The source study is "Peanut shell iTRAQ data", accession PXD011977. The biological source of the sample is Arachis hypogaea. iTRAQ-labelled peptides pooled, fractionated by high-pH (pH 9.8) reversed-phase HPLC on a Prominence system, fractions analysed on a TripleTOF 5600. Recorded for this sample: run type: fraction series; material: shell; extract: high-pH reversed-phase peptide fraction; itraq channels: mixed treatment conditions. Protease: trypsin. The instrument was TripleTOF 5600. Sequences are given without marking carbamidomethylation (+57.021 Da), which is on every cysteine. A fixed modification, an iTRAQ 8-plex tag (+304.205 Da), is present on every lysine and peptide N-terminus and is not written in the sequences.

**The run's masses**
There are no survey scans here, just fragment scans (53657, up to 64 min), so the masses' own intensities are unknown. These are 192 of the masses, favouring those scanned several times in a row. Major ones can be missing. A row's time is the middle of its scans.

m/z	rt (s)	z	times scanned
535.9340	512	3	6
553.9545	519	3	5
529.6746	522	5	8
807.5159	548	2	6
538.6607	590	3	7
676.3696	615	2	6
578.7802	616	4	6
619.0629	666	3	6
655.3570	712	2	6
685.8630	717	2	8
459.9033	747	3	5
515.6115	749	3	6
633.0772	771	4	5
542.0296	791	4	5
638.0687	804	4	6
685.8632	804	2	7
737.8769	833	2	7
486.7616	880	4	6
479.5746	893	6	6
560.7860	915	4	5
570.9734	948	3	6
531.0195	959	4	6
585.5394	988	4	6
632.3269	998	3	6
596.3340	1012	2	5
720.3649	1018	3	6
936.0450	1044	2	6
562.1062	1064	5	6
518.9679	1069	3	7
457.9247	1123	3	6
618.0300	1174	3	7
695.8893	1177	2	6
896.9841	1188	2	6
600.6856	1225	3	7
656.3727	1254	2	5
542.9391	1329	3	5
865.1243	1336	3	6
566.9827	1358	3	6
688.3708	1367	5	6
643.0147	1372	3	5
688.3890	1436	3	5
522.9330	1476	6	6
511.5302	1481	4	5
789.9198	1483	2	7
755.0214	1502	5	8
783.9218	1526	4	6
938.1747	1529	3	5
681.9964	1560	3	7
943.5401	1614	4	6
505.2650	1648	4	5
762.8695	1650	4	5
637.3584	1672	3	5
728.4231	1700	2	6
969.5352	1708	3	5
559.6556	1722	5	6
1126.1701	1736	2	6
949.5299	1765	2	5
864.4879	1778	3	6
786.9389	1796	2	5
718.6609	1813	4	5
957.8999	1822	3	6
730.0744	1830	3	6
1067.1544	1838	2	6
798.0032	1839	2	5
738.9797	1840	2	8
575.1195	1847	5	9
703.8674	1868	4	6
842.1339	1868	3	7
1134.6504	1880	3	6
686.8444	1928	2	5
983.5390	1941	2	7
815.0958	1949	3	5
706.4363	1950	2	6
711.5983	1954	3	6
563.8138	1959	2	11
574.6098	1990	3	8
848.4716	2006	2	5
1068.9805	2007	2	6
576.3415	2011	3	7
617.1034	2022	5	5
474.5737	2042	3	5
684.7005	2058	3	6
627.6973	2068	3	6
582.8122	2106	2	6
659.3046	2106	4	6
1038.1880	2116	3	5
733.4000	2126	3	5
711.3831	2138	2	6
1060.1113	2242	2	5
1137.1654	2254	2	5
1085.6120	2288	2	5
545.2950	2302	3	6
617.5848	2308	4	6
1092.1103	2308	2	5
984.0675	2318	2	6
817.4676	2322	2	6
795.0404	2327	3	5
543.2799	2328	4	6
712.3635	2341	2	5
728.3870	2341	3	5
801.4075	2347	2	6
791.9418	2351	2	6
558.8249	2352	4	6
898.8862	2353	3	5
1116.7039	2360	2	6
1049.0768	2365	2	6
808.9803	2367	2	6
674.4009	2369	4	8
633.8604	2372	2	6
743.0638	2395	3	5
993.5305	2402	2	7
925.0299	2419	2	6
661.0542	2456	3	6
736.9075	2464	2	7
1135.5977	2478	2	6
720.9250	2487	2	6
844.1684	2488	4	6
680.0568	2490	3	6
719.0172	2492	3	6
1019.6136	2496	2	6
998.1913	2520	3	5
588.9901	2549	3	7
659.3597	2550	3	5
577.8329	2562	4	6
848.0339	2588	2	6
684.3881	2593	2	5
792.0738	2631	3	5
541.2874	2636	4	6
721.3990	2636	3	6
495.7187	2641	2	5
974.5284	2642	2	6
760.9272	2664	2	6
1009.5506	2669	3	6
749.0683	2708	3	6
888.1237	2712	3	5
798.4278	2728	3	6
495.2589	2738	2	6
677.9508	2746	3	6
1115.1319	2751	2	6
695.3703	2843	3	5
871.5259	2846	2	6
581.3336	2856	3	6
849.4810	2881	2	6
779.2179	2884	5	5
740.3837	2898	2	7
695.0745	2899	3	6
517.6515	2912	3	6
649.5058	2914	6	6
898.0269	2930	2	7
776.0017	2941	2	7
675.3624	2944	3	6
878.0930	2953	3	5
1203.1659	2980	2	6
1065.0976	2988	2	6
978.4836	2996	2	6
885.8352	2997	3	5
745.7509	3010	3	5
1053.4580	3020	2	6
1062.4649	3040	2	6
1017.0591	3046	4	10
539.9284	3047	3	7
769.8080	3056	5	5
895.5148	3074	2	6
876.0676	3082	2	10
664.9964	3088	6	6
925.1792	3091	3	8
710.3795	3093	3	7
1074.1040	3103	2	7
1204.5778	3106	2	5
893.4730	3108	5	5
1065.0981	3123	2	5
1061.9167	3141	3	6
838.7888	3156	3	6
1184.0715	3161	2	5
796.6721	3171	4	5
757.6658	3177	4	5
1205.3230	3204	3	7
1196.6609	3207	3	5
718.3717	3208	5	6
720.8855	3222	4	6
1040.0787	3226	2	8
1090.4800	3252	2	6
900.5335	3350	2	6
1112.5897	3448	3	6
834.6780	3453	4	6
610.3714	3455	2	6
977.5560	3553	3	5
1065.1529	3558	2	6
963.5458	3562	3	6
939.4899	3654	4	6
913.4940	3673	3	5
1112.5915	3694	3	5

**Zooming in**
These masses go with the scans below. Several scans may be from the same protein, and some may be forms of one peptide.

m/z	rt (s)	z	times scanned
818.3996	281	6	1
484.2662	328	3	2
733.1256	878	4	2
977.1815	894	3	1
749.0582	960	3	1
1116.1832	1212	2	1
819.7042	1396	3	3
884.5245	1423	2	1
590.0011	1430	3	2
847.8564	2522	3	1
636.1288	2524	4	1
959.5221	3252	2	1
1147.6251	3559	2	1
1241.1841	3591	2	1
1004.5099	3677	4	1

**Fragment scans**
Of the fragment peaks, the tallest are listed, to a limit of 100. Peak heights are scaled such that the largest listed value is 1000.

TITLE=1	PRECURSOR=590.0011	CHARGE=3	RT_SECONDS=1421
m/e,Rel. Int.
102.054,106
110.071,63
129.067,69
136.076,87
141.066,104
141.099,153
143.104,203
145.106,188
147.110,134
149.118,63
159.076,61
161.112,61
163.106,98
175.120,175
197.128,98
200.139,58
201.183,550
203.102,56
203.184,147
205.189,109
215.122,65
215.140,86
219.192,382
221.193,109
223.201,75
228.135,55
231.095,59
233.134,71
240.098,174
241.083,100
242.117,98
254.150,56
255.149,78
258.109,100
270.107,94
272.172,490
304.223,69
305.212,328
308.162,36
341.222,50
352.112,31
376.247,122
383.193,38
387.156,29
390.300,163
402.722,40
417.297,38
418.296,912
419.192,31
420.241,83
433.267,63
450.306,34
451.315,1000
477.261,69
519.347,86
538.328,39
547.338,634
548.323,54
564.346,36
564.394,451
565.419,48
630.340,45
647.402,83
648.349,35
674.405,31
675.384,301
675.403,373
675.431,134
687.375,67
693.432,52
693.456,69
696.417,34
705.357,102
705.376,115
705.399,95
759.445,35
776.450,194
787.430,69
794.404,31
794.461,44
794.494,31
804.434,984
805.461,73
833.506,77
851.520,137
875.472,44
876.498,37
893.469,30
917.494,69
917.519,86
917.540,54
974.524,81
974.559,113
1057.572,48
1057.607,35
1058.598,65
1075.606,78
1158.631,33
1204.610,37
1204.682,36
Explained peaks:
m/z 102.05: imm. E
m/z 141.07: GT-18 internal
m/z 159.08: GT internal
m/z 240.10: EQ-18 internal
m/z 258.11: EQ internal
m/z 305.21: tag ion
m/z 390.30: a1
m/z 418.30: b1
m/z 451.32: y1
m/z 519.35: a2
m/z 538.33: y7-18^2
m/z 547.34: b2
m/z 564.39: y2
m/z 647.40: a3
m/z 675.40: b3
m/z 675.43: y3-18
m/z 693.46: y3
m/z 776.45: a4
m/z 787.43: b4-17
m/z 794.49: y4
m/z 804.43: b4
m/z 833.51: y5-18
m/z 851.52: y5
m/z 917.52: b5
m/z 974.56: b6
m/z 1057.57: b7-18
m/z 1075.61: b7
m/z 1204.68: y8-17
Rank 1: IEQELGTEIK
How sure: 95%

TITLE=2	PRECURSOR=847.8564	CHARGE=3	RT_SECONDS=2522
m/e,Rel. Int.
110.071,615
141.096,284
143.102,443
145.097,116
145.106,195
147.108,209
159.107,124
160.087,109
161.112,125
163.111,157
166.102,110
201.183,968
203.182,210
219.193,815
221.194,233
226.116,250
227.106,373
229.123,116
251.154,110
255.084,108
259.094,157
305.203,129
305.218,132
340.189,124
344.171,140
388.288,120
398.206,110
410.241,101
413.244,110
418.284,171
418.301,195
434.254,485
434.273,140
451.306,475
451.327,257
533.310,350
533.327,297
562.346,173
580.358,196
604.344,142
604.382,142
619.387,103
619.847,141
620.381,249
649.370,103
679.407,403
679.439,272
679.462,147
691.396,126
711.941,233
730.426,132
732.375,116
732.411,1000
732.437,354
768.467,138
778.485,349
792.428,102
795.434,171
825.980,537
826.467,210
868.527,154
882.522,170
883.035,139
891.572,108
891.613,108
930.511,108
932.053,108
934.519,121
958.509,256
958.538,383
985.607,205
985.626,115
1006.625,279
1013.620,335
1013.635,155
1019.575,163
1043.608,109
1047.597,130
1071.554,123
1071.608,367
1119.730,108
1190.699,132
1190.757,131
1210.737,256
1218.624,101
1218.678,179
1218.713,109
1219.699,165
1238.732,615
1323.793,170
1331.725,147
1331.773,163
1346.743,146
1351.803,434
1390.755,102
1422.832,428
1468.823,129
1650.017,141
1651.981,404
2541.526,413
Explained peaks:
m/z 434.25: b1
m/z 451.31: y1
m/z 562.35: y2-18
m/z 580.36: y2
m/z 679.44: y3
m/z 711.94: b7^2
m/z 768.47: b8^2
m/z 778.49: y4
m/z 825.98: b9^2
m/z 882.52: b10^2
m/z 891.57: y5
m/z 932.05: b11^2
m/z 985.63: a3
m/z 1006.63: y6
m/z 1013.62: b3
m/z 1190.70: y8
m/z 1210.74: a5
m/z 1238.73: b5
m/z 1351.80: b6
m/z 1422.83: b7
m/z 2541.53: p
Rank 1: EKFPQIALDLVVEK
How sure: 99%

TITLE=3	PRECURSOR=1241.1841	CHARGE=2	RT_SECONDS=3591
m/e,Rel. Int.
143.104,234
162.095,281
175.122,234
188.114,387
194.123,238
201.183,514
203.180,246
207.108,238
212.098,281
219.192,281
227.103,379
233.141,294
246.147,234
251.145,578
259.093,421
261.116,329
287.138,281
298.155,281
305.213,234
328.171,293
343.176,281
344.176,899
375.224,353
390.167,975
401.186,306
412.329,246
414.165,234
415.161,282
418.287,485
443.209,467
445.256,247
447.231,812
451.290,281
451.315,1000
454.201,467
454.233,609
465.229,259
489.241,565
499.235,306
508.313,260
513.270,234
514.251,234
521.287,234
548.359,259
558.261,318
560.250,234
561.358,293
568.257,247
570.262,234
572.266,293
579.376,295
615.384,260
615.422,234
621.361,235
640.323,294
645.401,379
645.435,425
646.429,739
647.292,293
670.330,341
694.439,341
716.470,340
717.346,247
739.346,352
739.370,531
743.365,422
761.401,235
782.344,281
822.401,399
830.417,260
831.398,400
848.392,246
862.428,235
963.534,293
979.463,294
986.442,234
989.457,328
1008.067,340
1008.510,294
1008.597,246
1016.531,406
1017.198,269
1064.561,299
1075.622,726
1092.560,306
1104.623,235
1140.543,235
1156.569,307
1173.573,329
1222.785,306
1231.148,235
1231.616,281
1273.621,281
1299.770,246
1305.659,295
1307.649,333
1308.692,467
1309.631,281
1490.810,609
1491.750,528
Explained peaks: nothing assigned
Rank 1: none found

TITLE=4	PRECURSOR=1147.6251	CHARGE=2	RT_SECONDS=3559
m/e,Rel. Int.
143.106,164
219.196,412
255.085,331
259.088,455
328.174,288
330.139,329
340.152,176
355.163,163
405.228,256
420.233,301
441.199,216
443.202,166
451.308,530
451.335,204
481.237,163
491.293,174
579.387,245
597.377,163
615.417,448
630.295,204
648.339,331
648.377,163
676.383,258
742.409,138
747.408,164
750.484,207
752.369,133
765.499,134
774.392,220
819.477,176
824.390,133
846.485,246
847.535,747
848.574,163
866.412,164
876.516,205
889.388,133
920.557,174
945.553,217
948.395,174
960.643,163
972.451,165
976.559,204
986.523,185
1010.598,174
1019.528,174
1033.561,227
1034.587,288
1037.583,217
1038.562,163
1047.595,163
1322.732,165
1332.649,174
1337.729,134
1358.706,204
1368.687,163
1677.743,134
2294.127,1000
Explained peaks:
m/z 420.23: b1
m/z 648.34: b3
m/z 676.38: y6
m/z 747.41: b4
m/z 774.39: y14^2
m/z 846.49: b5
m/z 945.55: b6
m/z 1019.53: y9
m/z 1332.65: y12-17
Rank 1: DVEVVVAQMDLDMVASLR
How sure: 65%

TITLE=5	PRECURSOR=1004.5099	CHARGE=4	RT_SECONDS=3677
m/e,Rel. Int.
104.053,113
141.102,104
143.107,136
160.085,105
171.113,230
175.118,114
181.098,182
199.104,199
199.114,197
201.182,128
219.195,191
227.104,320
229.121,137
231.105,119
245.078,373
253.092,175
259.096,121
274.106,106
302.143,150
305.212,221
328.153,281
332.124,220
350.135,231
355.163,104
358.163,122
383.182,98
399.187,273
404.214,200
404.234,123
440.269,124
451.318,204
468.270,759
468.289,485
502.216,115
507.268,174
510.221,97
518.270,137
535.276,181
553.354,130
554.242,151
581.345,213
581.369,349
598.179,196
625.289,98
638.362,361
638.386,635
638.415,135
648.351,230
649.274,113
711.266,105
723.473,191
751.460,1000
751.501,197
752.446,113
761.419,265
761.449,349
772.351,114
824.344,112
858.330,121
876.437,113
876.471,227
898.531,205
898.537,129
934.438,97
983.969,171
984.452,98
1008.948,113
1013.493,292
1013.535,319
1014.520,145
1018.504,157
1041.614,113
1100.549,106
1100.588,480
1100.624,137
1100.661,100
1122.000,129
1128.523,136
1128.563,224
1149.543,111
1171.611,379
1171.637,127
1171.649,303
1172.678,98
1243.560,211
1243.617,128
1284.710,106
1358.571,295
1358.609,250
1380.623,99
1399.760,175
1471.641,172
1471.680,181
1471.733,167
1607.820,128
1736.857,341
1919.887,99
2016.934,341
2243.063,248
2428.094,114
Explained peaks:
m/z 104.05: imm. M
m/z 175.12: y1
m/z 274.11: SDA internal
m/z 305.21: tag ion
m/z 328.15: EPT internal
m/z 332.12: FSD-18 internal
m/z 350.14: FSD internal
m/z 358.16: IDE internal
m/z 399.19: PTEA internal
m/z 468.27: b1
m/z 507.27: y8^2
m/z 553.35: a2
m/z 581.37: b2
m/z 638.39: b3
m/z 648.35: y5
m/z 723.47: a4
m/z 751.46: b4
m/z 761.42: y6
m/z 876.47: y7
m/z 898.53: b5
m/z 1013.54: y8
m/z 1100.59: b7
m/z 1122.00: y19^2
m/z 1128.56: y9
m/z 1171.64: b8
m/z 1243.56: y10
m/z 1284.71: b9
m/z 1358.61: y11
m/z 1399.76: b10
m/z 1471.68: y12
m/z 1919.89: y16
m/z 2016.93: y17
m/z 2243.06: y19
Rank 1: YIGIFSDAIDEIMPEPTEAFIDDDHDILMTQR
How sure: 99%

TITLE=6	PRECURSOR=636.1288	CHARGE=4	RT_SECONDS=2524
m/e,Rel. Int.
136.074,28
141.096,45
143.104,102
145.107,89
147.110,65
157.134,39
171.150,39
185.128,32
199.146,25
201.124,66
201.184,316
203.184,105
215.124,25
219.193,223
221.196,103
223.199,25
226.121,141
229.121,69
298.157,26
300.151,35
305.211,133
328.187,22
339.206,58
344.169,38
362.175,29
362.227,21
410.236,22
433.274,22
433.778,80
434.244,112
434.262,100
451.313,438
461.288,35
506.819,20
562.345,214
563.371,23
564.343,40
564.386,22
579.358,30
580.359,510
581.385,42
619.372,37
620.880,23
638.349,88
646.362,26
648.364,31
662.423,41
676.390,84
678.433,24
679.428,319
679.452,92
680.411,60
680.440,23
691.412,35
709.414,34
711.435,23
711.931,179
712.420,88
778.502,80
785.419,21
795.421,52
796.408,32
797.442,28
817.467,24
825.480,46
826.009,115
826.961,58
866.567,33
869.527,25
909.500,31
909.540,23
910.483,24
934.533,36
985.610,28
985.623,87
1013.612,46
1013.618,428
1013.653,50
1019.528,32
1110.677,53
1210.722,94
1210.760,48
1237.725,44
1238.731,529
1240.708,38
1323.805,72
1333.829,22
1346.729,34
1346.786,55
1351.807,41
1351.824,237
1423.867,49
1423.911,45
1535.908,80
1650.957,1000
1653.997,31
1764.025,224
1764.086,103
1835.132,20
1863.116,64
The same neutral mass as scan 2, at another charge and at about the same time. Recurring here: that scan's b3, b5, b6, b7^2, y1, y2, y3 and y4.
Explained peaks:
m/z 157.13: IA-28 internal
m/z 185.13: IA internal
m/z 305.21: tag ion
m/z 328.19: DLV internal
m/z 410.24: PQIA internal
m/z 433.78: b2^2
m/z 434.26: b1
m/z 451.31: y1
m/z 562.35: y2-18
m/z 580.36: y2
m/z 638.35: PQIALD internal
m/z 679.43: y3
m/z 711.93: b7^2
m/z 778.50: y4
m/z 817.47: b9-17^2
m/z 866.57: b2
m/z 985.62: a3
m/z 1013.62: b3
m/z 1110.68: b4
m/z 1238.73: b5
m/z 1333.83: b6-18
m/z 1351.82: b6
m/z 1650.96: b9
m/z 1764.03: b10
m/z 1835.13: a11
m/z 1863.12: b11
Rank 1: EKFPQIALDLVVEK
How sure: 99%

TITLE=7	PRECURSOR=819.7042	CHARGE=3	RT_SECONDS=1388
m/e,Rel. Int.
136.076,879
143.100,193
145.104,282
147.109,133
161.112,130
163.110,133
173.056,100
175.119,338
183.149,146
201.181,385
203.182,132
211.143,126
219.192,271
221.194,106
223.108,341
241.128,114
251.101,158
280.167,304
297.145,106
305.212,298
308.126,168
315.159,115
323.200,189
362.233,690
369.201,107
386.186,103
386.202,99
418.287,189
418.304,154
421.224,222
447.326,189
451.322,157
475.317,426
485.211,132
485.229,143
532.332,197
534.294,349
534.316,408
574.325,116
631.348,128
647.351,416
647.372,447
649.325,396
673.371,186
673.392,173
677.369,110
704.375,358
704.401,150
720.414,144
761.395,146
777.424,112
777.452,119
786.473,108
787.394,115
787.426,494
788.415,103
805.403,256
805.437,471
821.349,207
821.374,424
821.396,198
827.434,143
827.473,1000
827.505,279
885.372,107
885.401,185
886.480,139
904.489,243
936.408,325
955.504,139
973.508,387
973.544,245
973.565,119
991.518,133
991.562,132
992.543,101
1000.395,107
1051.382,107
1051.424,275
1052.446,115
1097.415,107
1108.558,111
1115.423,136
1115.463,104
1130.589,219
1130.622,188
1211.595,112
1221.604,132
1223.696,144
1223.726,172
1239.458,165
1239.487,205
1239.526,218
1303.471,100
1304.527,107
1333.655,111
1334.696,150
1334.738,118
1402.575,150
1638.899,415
Explained peaks:
m/z 136.08: imm. Y
m/z 175.12: y1
m/z 305.21: tag ion
m/z 362.23: b1
m/z 447.33: a2
m/z 475.32: b2
m/z 485.21: y3
m/z 532.33: b3
m/z 647.37: b4
m/z 649.33: y5-64
m/z 704.40: b5
m/z 787.43: b6-18
m/z 805.44: b6
m/z 821.37: y7-64
m/z 885.37: y7
m/z 886.48: b7-18
m/z 904.49: b7
m/z 973.51: b8-18
m/z 991.52: b8
m/z 1000.40: y8
m/z 1051.42: y9-64
m/z 1097.42: y9-18
m/z 1115.42: y9
m/z 1211.60: b10
m/z 1239.49: y11-64
m/z 1303.47: y11
Rank 1: GIGDGTVSYGMDDGDDIYM[+15.9949]R
How sure: 99%

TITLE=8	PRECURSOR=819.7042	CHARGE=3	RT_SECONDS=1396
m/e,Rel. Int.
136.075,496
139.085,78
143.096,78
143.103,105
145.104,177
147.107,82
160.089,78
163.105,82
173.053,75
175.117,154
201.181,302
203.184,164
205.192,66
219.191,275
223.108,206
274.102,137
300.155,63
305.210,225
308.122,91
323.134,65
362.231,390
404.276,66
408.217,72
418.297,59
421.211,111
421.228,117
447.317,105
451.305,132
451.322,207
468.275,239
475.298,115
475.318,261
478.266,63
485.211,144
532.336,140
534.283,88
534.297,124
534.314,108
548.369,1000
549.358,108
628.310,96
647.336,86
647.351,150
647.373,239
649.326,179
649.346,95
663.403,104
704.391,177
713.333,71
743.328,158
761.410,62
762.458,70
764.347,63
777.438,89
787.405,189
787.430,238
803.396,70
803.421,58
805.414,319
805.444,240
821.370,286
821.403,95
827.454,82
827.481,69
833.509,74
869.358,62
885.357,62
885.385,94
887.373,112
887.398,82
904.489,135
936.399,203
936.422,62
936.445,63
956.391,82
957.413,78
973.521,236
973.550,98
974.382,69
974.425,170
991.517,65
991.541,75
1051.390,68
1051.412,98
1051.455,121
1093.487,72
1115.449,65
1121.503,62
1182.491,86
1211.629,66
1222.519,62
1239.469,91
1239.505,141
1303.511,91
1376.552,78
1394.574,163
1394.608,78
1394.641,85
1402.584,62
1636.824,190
The same precursor as scan 7 and at about the same time. Recurring here: scan 7's b3, b4, b5, b6, b7, y1, y3 and y7.
Explained peaks:
m/z 136.08: imm. Y
m/z 175.12: y1
m/z 274.10: DGT internal
m/z 362.23: b1
m/z 447.32: a2
m/z 475.32: b2
m/z 485.21: y3
m/z 532.34: b3
m/z 647.37: b4
m/z 704.39: b5
m/z 713.33: y5
m/z 787.43: b6-18
m/z 805.44: b6
m/z 885.39: y7
m/z 904.49: b7
m/z 973.52: b8-18
m/z 991.54: b8
m/z 1115.45: y9
m/z 1211.63: b10
m/z 1239.51: y11-64
m/z 1303.51: y11
Rank 1: GIGDGTVSYGMDDGDDIYM[+15.9949]R
How sure: 99%

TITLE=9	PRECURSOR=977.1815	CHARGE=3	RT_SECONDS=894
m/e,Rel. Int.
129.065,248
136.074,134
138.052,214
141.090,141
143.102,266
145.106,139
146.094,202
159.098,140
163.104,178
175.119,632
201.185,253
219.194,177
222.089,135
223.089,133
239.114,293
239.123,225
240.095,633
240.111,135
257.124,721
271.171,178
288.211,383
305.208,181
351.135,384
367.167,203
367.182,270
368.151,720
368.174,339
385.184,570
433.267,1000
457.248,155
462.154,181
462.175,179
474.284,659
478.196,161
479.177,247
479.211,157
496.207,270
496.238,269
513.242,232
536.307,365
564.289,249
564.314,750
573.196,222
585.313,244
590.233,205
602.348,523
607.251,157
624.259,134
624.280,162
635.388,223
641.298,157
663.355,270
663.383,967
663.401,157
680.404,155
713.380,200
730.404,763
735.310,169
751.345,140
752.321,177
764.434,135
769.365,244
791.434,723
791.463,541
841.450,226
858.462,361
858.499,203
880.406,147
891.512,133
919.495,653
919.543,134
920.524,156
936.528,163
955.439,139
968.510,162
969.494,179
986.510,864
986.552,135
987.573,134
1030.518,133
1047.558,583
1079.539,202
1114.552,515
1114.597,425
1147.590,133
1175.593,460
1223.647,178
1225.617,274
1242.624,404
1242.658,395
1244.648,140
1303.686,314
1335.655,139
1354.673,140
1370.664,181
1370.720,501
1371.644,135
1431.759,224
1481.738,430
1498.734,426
Explained peaks:
m/z 175.12: y1
m/z 257.12: QQ internal
m/z 385.18: QQQ internal
m/z 433.27: b1
m/z 457.25: y3-17
m/z 474.28: y3
m/z 513.24: QQQQ internal
m/z 536.31: a2
m/z 564.31: b2
m/z 585.31: y4-17
m/z 602.35: y4
m/z 635.39: a3
m/z 663.38: b3
m/z 713.38: y5-17
m/z 730.40: y5
m/z 791.43: b4
m/z 858.46: y6
m/z 919.50: b5
m/z 969.49: y7-17
m/z 986.51: y7
m/z 1030.52: b6-17
m/z 1047.56: b6
m/z 1114.60: y8
m/z 1175.59: b7
m/z 1225.62: y9-17
m/z 1242.62: y9
m/z 1303.69: b8
m/z 1431.76: b9
m/z 1481.74: y11-17
m/z 1498.73: y11
Rank 1: QMVQQQQQQQQQQQQQQWLR
How sure: 99%

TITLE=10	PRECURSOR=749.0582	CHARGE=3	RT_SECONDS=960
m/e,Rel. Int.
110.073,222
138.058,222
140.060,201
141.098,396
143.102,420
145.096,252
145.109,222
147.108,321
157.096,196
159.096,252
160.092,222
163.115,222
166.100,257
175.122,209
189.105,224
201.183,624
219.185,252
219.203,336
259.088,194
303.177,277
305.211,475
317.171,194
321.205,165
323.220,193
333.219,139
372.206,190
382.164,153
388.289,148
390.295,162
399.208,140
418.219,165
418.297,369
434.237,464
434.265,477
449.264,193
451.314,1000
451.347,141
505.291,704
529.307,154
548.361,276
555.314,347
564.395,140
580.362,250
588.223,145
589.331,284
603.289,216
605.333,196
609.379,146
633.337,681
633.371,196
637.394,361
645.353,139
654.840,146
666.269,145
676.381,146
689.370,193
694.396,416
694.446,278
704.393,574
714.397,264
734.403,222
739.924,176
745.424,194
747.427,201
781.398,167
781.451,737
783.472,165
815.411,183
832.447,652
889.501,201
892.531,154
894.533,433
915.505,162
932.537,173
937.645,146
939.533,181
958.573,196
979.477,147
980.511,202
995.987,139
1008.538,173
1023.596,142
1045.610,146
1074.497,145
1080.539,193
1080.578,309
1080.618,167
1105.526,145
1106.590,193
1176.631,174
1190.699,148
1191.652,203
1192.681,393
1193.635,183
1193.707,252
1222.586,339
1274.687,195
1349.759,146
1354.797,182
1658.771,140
Explained peaks:
m/z 305.21: tag ion
m/z 451.31: y1
m/z 505.29: b2
m/z 637.39: y2
m/z 704.39: b4
m/z 781.45: y4
m/z 815.41: b5-17
m/z 832.45: b5
m/z 894.53: y5
m/z 979.48: b6
m/z 1023.60: y6
m/z 1222.59: b8
Rank 1: EAQAQM[+15.9949]NEELSGWK
How sure: 99%

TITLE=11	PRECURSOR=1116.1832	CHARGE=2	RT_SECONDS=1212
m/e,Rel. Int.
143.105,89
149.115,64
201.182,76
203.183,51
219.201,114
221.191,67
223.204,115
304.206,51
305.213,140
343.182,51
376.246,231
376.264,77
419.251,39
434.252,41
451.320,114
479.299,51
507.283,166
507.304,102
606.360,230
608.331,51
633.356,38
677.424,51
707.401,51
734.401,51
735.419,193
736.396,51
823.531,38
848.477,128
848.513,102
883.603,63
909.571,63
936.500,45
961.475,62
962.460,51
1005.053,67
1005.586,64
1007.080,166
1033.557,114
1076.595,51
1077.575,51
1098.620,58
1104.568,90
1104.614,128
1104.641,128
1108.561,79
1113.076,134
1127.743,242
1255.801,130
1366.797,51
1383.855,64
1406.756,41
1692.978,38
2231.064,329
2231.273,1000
Explained peaks:
m/z 305.21: tag ion
m/z 376.25: b1
m/z 451.32: y1
m/z 479.30: a2
m/z 507.28: b2
m/z 606.36: b3
m/z 677.42: PFK internal
m/z 848.48: b5
m/z 883.60: y2
m/z 1033.56: b7
m/z 1104.61: b8
m/z 1127.74: y4
m/z 1255.80: y6
m/z 1383.86: y7
Rank 1: AMVELQGAPFKK
How sure: 99%

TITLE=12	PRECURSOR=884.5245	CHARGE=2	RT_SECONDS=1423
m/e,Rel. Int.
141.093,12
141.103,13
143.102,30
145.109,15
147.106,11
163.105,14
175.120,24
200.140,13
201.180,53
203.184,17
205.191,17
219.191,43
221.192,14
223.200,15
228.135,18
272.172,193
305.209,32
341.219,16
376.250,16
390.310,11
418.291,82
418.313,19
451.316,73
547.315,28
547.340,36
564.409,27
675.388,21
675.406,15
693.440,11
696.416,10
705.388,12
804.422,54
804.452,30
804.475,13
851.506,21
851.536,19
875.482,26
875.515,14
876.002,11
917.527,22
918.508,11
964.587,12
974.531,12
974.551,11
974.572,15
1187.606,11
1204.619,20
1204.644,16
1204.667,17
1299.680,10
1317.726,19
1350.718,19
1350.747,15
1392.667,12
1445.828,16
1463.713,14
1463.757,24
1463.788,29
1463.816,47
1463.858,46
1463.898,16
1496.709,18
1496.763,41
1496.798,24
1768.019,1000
Same neutral mass as scan 1, at another charge and at about the same time. The peaks in common include that scan's b3, b4, b5, b6, y1, y2, y3 and y5.
Explained peaks:
m/z 418.29: b1
m/z 451.32: y1
m/z 547.32: y7^2
m/z 547.34: b2
m/z 564.41: y2
m/z 675.41: b3
m/z 693.44: y3
m/z 804.45: b4
m/z 851.51: y5
m/z 875.52: p-18^2
m/z 876.00: p-17^2
m/z 917.53: b5
m/z 964.59: y6
m/z 974.55: b6
m/z 1187.61: b8-17
m/z 1204.64: b8
m/z 1204.67: y8-17
m/z 1317.73: b9
m/z 1350.75: y9
Rank 1: IEQELGTEIK
How sure: 95%

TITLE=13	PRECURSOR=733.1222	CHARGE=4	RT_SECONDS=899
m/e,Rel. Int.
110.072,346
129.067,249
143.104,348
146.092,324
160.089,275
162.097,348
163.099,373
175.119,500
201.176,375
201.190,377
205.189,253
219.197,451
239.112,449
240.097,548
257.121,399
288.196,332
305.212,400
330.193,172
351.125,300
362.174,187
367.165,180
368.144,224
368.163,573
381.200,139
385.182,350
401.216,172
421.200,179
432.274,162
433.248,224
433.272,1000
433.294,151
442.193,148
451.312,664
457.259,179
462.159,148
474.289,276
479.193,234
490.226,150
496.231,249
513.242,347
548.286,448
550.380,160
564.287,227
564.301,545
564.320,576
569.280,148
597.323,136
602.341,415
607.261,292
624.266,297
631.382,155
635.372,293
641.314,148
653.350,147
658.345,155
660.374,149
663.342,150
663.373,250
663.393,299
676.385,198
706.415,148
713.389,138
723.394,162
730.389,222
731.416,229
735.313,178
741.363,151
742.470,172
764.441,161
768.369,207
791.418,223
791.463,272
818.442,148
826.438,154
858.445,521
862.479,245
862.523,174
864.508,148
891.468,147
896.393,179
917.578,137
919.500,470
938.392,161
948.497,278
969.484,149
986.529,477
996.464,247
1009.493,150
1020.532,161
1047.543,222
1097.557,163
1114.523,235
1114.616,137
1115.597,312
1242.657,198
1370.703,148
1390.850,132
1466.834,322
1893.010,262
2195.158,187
The same neutral mass as scan 9, at another charge and at about the same time. The peaks in common include scan 9's b5, b6, y1, y3, y4, y5, y6 and y7.
Explained peaks:
m/z 175.12: y1
m/z 305.21: tag ion
m/z 385.18: QQQ internal
m/z 433.27: b1
m/z 457.26: y3-17
m/z 474.29: y3
m/z 513.24: QQQQ internal
m/z 564.32: b2
m/z 602.34: y4
m/z 663.37: b3
m/z 730.39: y5
m/z 741.36: y11-17^2
m/z 858.45: y6
m/z 919.50: b5
m/z 969.48: y7-17
m/z 986.53: y7
m/z 1047.54: b6
m/z 1097.56: y8-17
m/z 1242.66: y9
m/z 1370.70: y10
Rank 1: QMVQQQQQQQQQQQQQQWLR
How sure: 99%

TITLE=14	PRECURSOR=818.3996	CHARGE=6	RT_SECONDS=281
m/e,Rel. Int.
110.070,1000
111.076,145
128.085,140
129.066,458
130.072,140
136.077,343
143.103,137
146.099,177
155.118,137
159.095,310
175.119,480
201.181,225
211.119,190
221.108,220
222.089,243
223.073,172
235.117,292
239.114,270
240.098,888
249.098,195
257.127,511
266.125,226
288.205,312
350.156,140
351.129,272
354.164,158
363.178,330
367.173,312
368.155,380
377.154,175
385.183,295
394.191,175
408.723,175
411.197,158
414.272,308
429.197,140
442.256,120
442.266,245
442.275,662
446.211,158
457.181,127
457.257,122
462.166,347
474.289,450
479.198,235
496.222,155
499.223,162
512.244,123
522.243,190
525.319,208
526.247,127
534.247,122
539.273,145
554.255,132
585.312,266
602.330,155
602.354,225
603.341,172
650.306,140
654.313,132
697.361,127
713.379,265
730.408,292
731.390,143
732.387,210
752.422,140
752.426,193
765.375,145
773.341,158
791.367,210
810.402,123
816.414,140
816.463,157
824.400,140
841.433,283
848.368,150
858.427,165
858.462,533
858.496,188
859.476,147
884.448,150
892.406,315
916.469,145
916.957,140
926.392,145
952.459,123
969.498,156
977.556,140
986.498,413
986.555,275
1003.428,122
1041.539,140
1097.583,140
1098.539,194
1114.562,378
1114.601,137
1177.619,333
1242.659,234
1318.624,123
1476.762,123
Explained peaks:
m/z 110.07: imm. H
m/z 136.08: imm. Y
m/z 159.10: imm. W
m/z 175.12: y1
m/z 288.21: y2
m/z 363.18: PQH internal
m/z 385.18: QQQ internal
m/z 408.72: b4^2
m/z 414.27: a1
m/z 442.28: b1
m/z 457.26: y3-17
m/z 474.29: y3
m/z 522.24: QQQH internal
m/z 526.25: PHQY internal
m/z 585.31: y4-17
m/z 602.33: y4
m/z 713.38: y5-17
m/z 730.41: y5
m/z 791.37: PHQYQH internal
m/z 841.43: y6-17
m/z 858.46: y6
m/z 916.47: b12^2
m/z 969.50: y7-17
m/z 977.56: b6-64
m/z 986.50: y7
m/z 1041.54: b6
m/z 1114.56: y8
m/z 1242.66: y9
Rank 1: HM[+15.9949]VQPQHPHQYQHYQQNQQQHQQQQQQQQQQQWLR
How sure: 90%

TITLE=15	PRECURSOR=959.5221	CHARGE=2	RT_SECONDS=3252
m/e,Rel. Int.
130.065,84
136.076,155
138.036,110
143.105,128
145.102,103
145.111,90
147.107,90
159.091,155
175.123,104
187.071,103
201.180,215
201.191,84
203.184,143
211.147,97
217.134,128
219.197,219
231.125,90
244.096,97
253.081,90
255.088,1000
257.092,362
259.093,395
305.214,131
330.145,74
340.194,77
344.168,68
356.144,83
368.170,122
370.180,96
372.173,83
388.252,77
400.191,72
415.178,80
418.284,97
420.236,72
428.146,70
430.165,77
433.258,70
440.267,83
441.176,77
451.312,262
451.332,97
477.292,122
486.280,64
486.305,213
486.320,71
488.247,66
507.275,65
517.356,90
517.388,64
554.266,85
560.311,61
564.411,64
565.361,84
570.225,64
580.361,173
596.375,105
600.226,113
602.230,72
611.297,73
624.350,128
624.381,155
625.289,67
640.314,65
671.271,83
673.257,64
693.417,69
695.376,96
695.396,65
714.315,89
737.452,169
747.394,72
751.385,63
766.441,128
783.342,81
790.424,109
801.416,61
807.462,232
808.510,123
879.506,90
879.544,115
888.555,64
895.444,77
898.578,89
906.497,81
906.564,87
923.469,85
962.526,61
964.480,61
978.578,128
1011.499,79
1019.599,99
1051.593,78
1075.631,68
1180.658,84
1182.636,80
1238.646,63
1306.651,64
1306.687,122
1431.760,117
Explained peaks: nothing assigned
Rank 1: unknown

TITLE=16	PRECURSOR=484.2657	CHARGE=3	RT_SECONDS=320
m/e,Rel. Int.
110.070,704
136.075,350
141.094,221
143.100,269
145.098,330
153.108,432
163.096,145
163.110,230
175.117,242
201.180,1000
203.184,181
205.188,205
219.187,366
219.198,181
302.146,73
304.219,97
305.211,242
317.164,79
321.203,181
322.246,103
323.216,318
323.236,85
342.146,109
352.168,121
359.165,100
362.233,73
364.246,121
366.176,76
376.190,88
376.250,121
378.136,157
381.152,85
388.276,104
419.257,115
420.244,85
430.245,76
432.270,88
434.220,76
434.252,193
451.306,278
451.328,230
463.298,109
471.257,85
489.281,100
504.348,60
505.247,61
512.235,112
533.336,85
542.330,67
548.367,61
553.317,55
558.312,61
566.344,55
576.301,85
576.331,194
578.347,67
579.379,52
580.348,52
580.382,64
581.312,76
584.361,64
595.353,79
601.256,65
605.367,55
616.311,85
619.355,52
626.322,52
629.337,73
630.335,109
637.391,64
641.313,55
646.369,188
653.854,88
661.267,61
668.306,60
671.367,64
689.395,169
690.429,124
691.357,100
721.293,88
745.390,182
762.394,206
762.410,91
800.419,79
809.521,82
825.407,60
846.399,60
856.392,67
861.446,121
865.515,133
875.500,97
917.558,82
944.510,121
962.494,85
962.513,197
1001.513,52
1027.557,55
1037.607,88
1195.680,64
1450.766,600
Explained peaks:
m/z 175.12: y1
m/z 305.21: tag ion
m/z 359.17: y3-17
m/z 376.19: y3
m/z 434.25: b1
m/z 489.28: y4
m/z 576.30: y5
m/z 630.34: b9-17^2
m/z 689.40: y6
m/z 745.39: b4-17
m/z 762.41: b4
m/z 861.45: y8
m/z 875.50: b5
m/z 944.51: b6-18
m/z 962.51: b6
Rank 1: ERGDISINSR
How sure: 90%

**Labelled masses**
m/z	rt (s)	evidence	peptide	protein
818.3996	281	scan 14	HM[+15.9949]VQPQHPHQYQHYQQNQQQHQQQQQQQQQQQWLR	RNA helicase (A0A444ZM60)
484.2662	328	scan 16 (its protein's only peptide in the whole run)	ERGDISINSR	Pre-mRNA-processing protein 40C (A0A445EBD0) (rests on one peptide)
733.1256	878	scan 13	QMVQQQQQQQQQQQQQQWLR	a variant or close relative of RNA helicase (A0A444ZM60)
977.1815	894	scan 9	QMVQQQQQQQQQQQQQQWLR	a variant or close relative of RNA helicase (A0A444ZM60)
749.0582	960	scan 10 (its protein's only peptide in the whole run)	EAQAQM[+15.9949]NEELSGWK	Major facilitator superfamily (MFS) profile domain-containing protein (A0A445AVP1) (rests on one peptide)
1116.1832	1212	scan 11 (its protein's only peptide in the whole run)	AMVELQGAPFKK	PFP-BETA (rests on one peptide)
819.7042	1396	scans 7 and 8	GIGDGTVSYGMDDGDDIYM[+15.9949]R	UBC core domain-containing protein (A0A445E7J6)
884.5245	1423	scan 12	IEQELGTEIK	RNA helicase (A0A444ZM60)
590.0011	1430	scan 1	IEQELGTEIK	RNA helicase (A0A444ZM60)
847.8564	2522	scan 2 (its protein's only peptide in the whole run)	EKFPQIALDLVVEK	C2H2-type domain-containing protein (A0A445BWA0) (rests on one peptide)
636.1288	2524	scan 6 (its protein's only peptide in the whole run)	EKFPQIALDLVVEK	C2H2-type domain-containing protein (A0A445BWA0) (rests on one peptide)
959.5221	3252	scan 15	unlabelled	-
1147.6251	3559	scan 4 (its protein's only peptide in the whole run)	DVEVVVAQMDLDMVASLR (uncertain)	Glutamine-dependent NAD(+) synthetase (A0A445DG18), if the peptide is right (rests on one peptide)
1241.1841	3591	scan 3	unlabelled	-
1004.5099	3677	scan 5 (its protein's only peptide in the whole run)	YIGIFSDAIDEIMPEPTEAFIDDDHDILMTQR	DNA replication licensing factor MCM7 (A0A445CMT0) (rests on one peptide)

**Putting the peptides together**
- Scans 1, 9, 12, 13 and 14: 3 peptides of RNA helicase (Ahy_B04g071986, A0A444ZM60) or of its close relatives.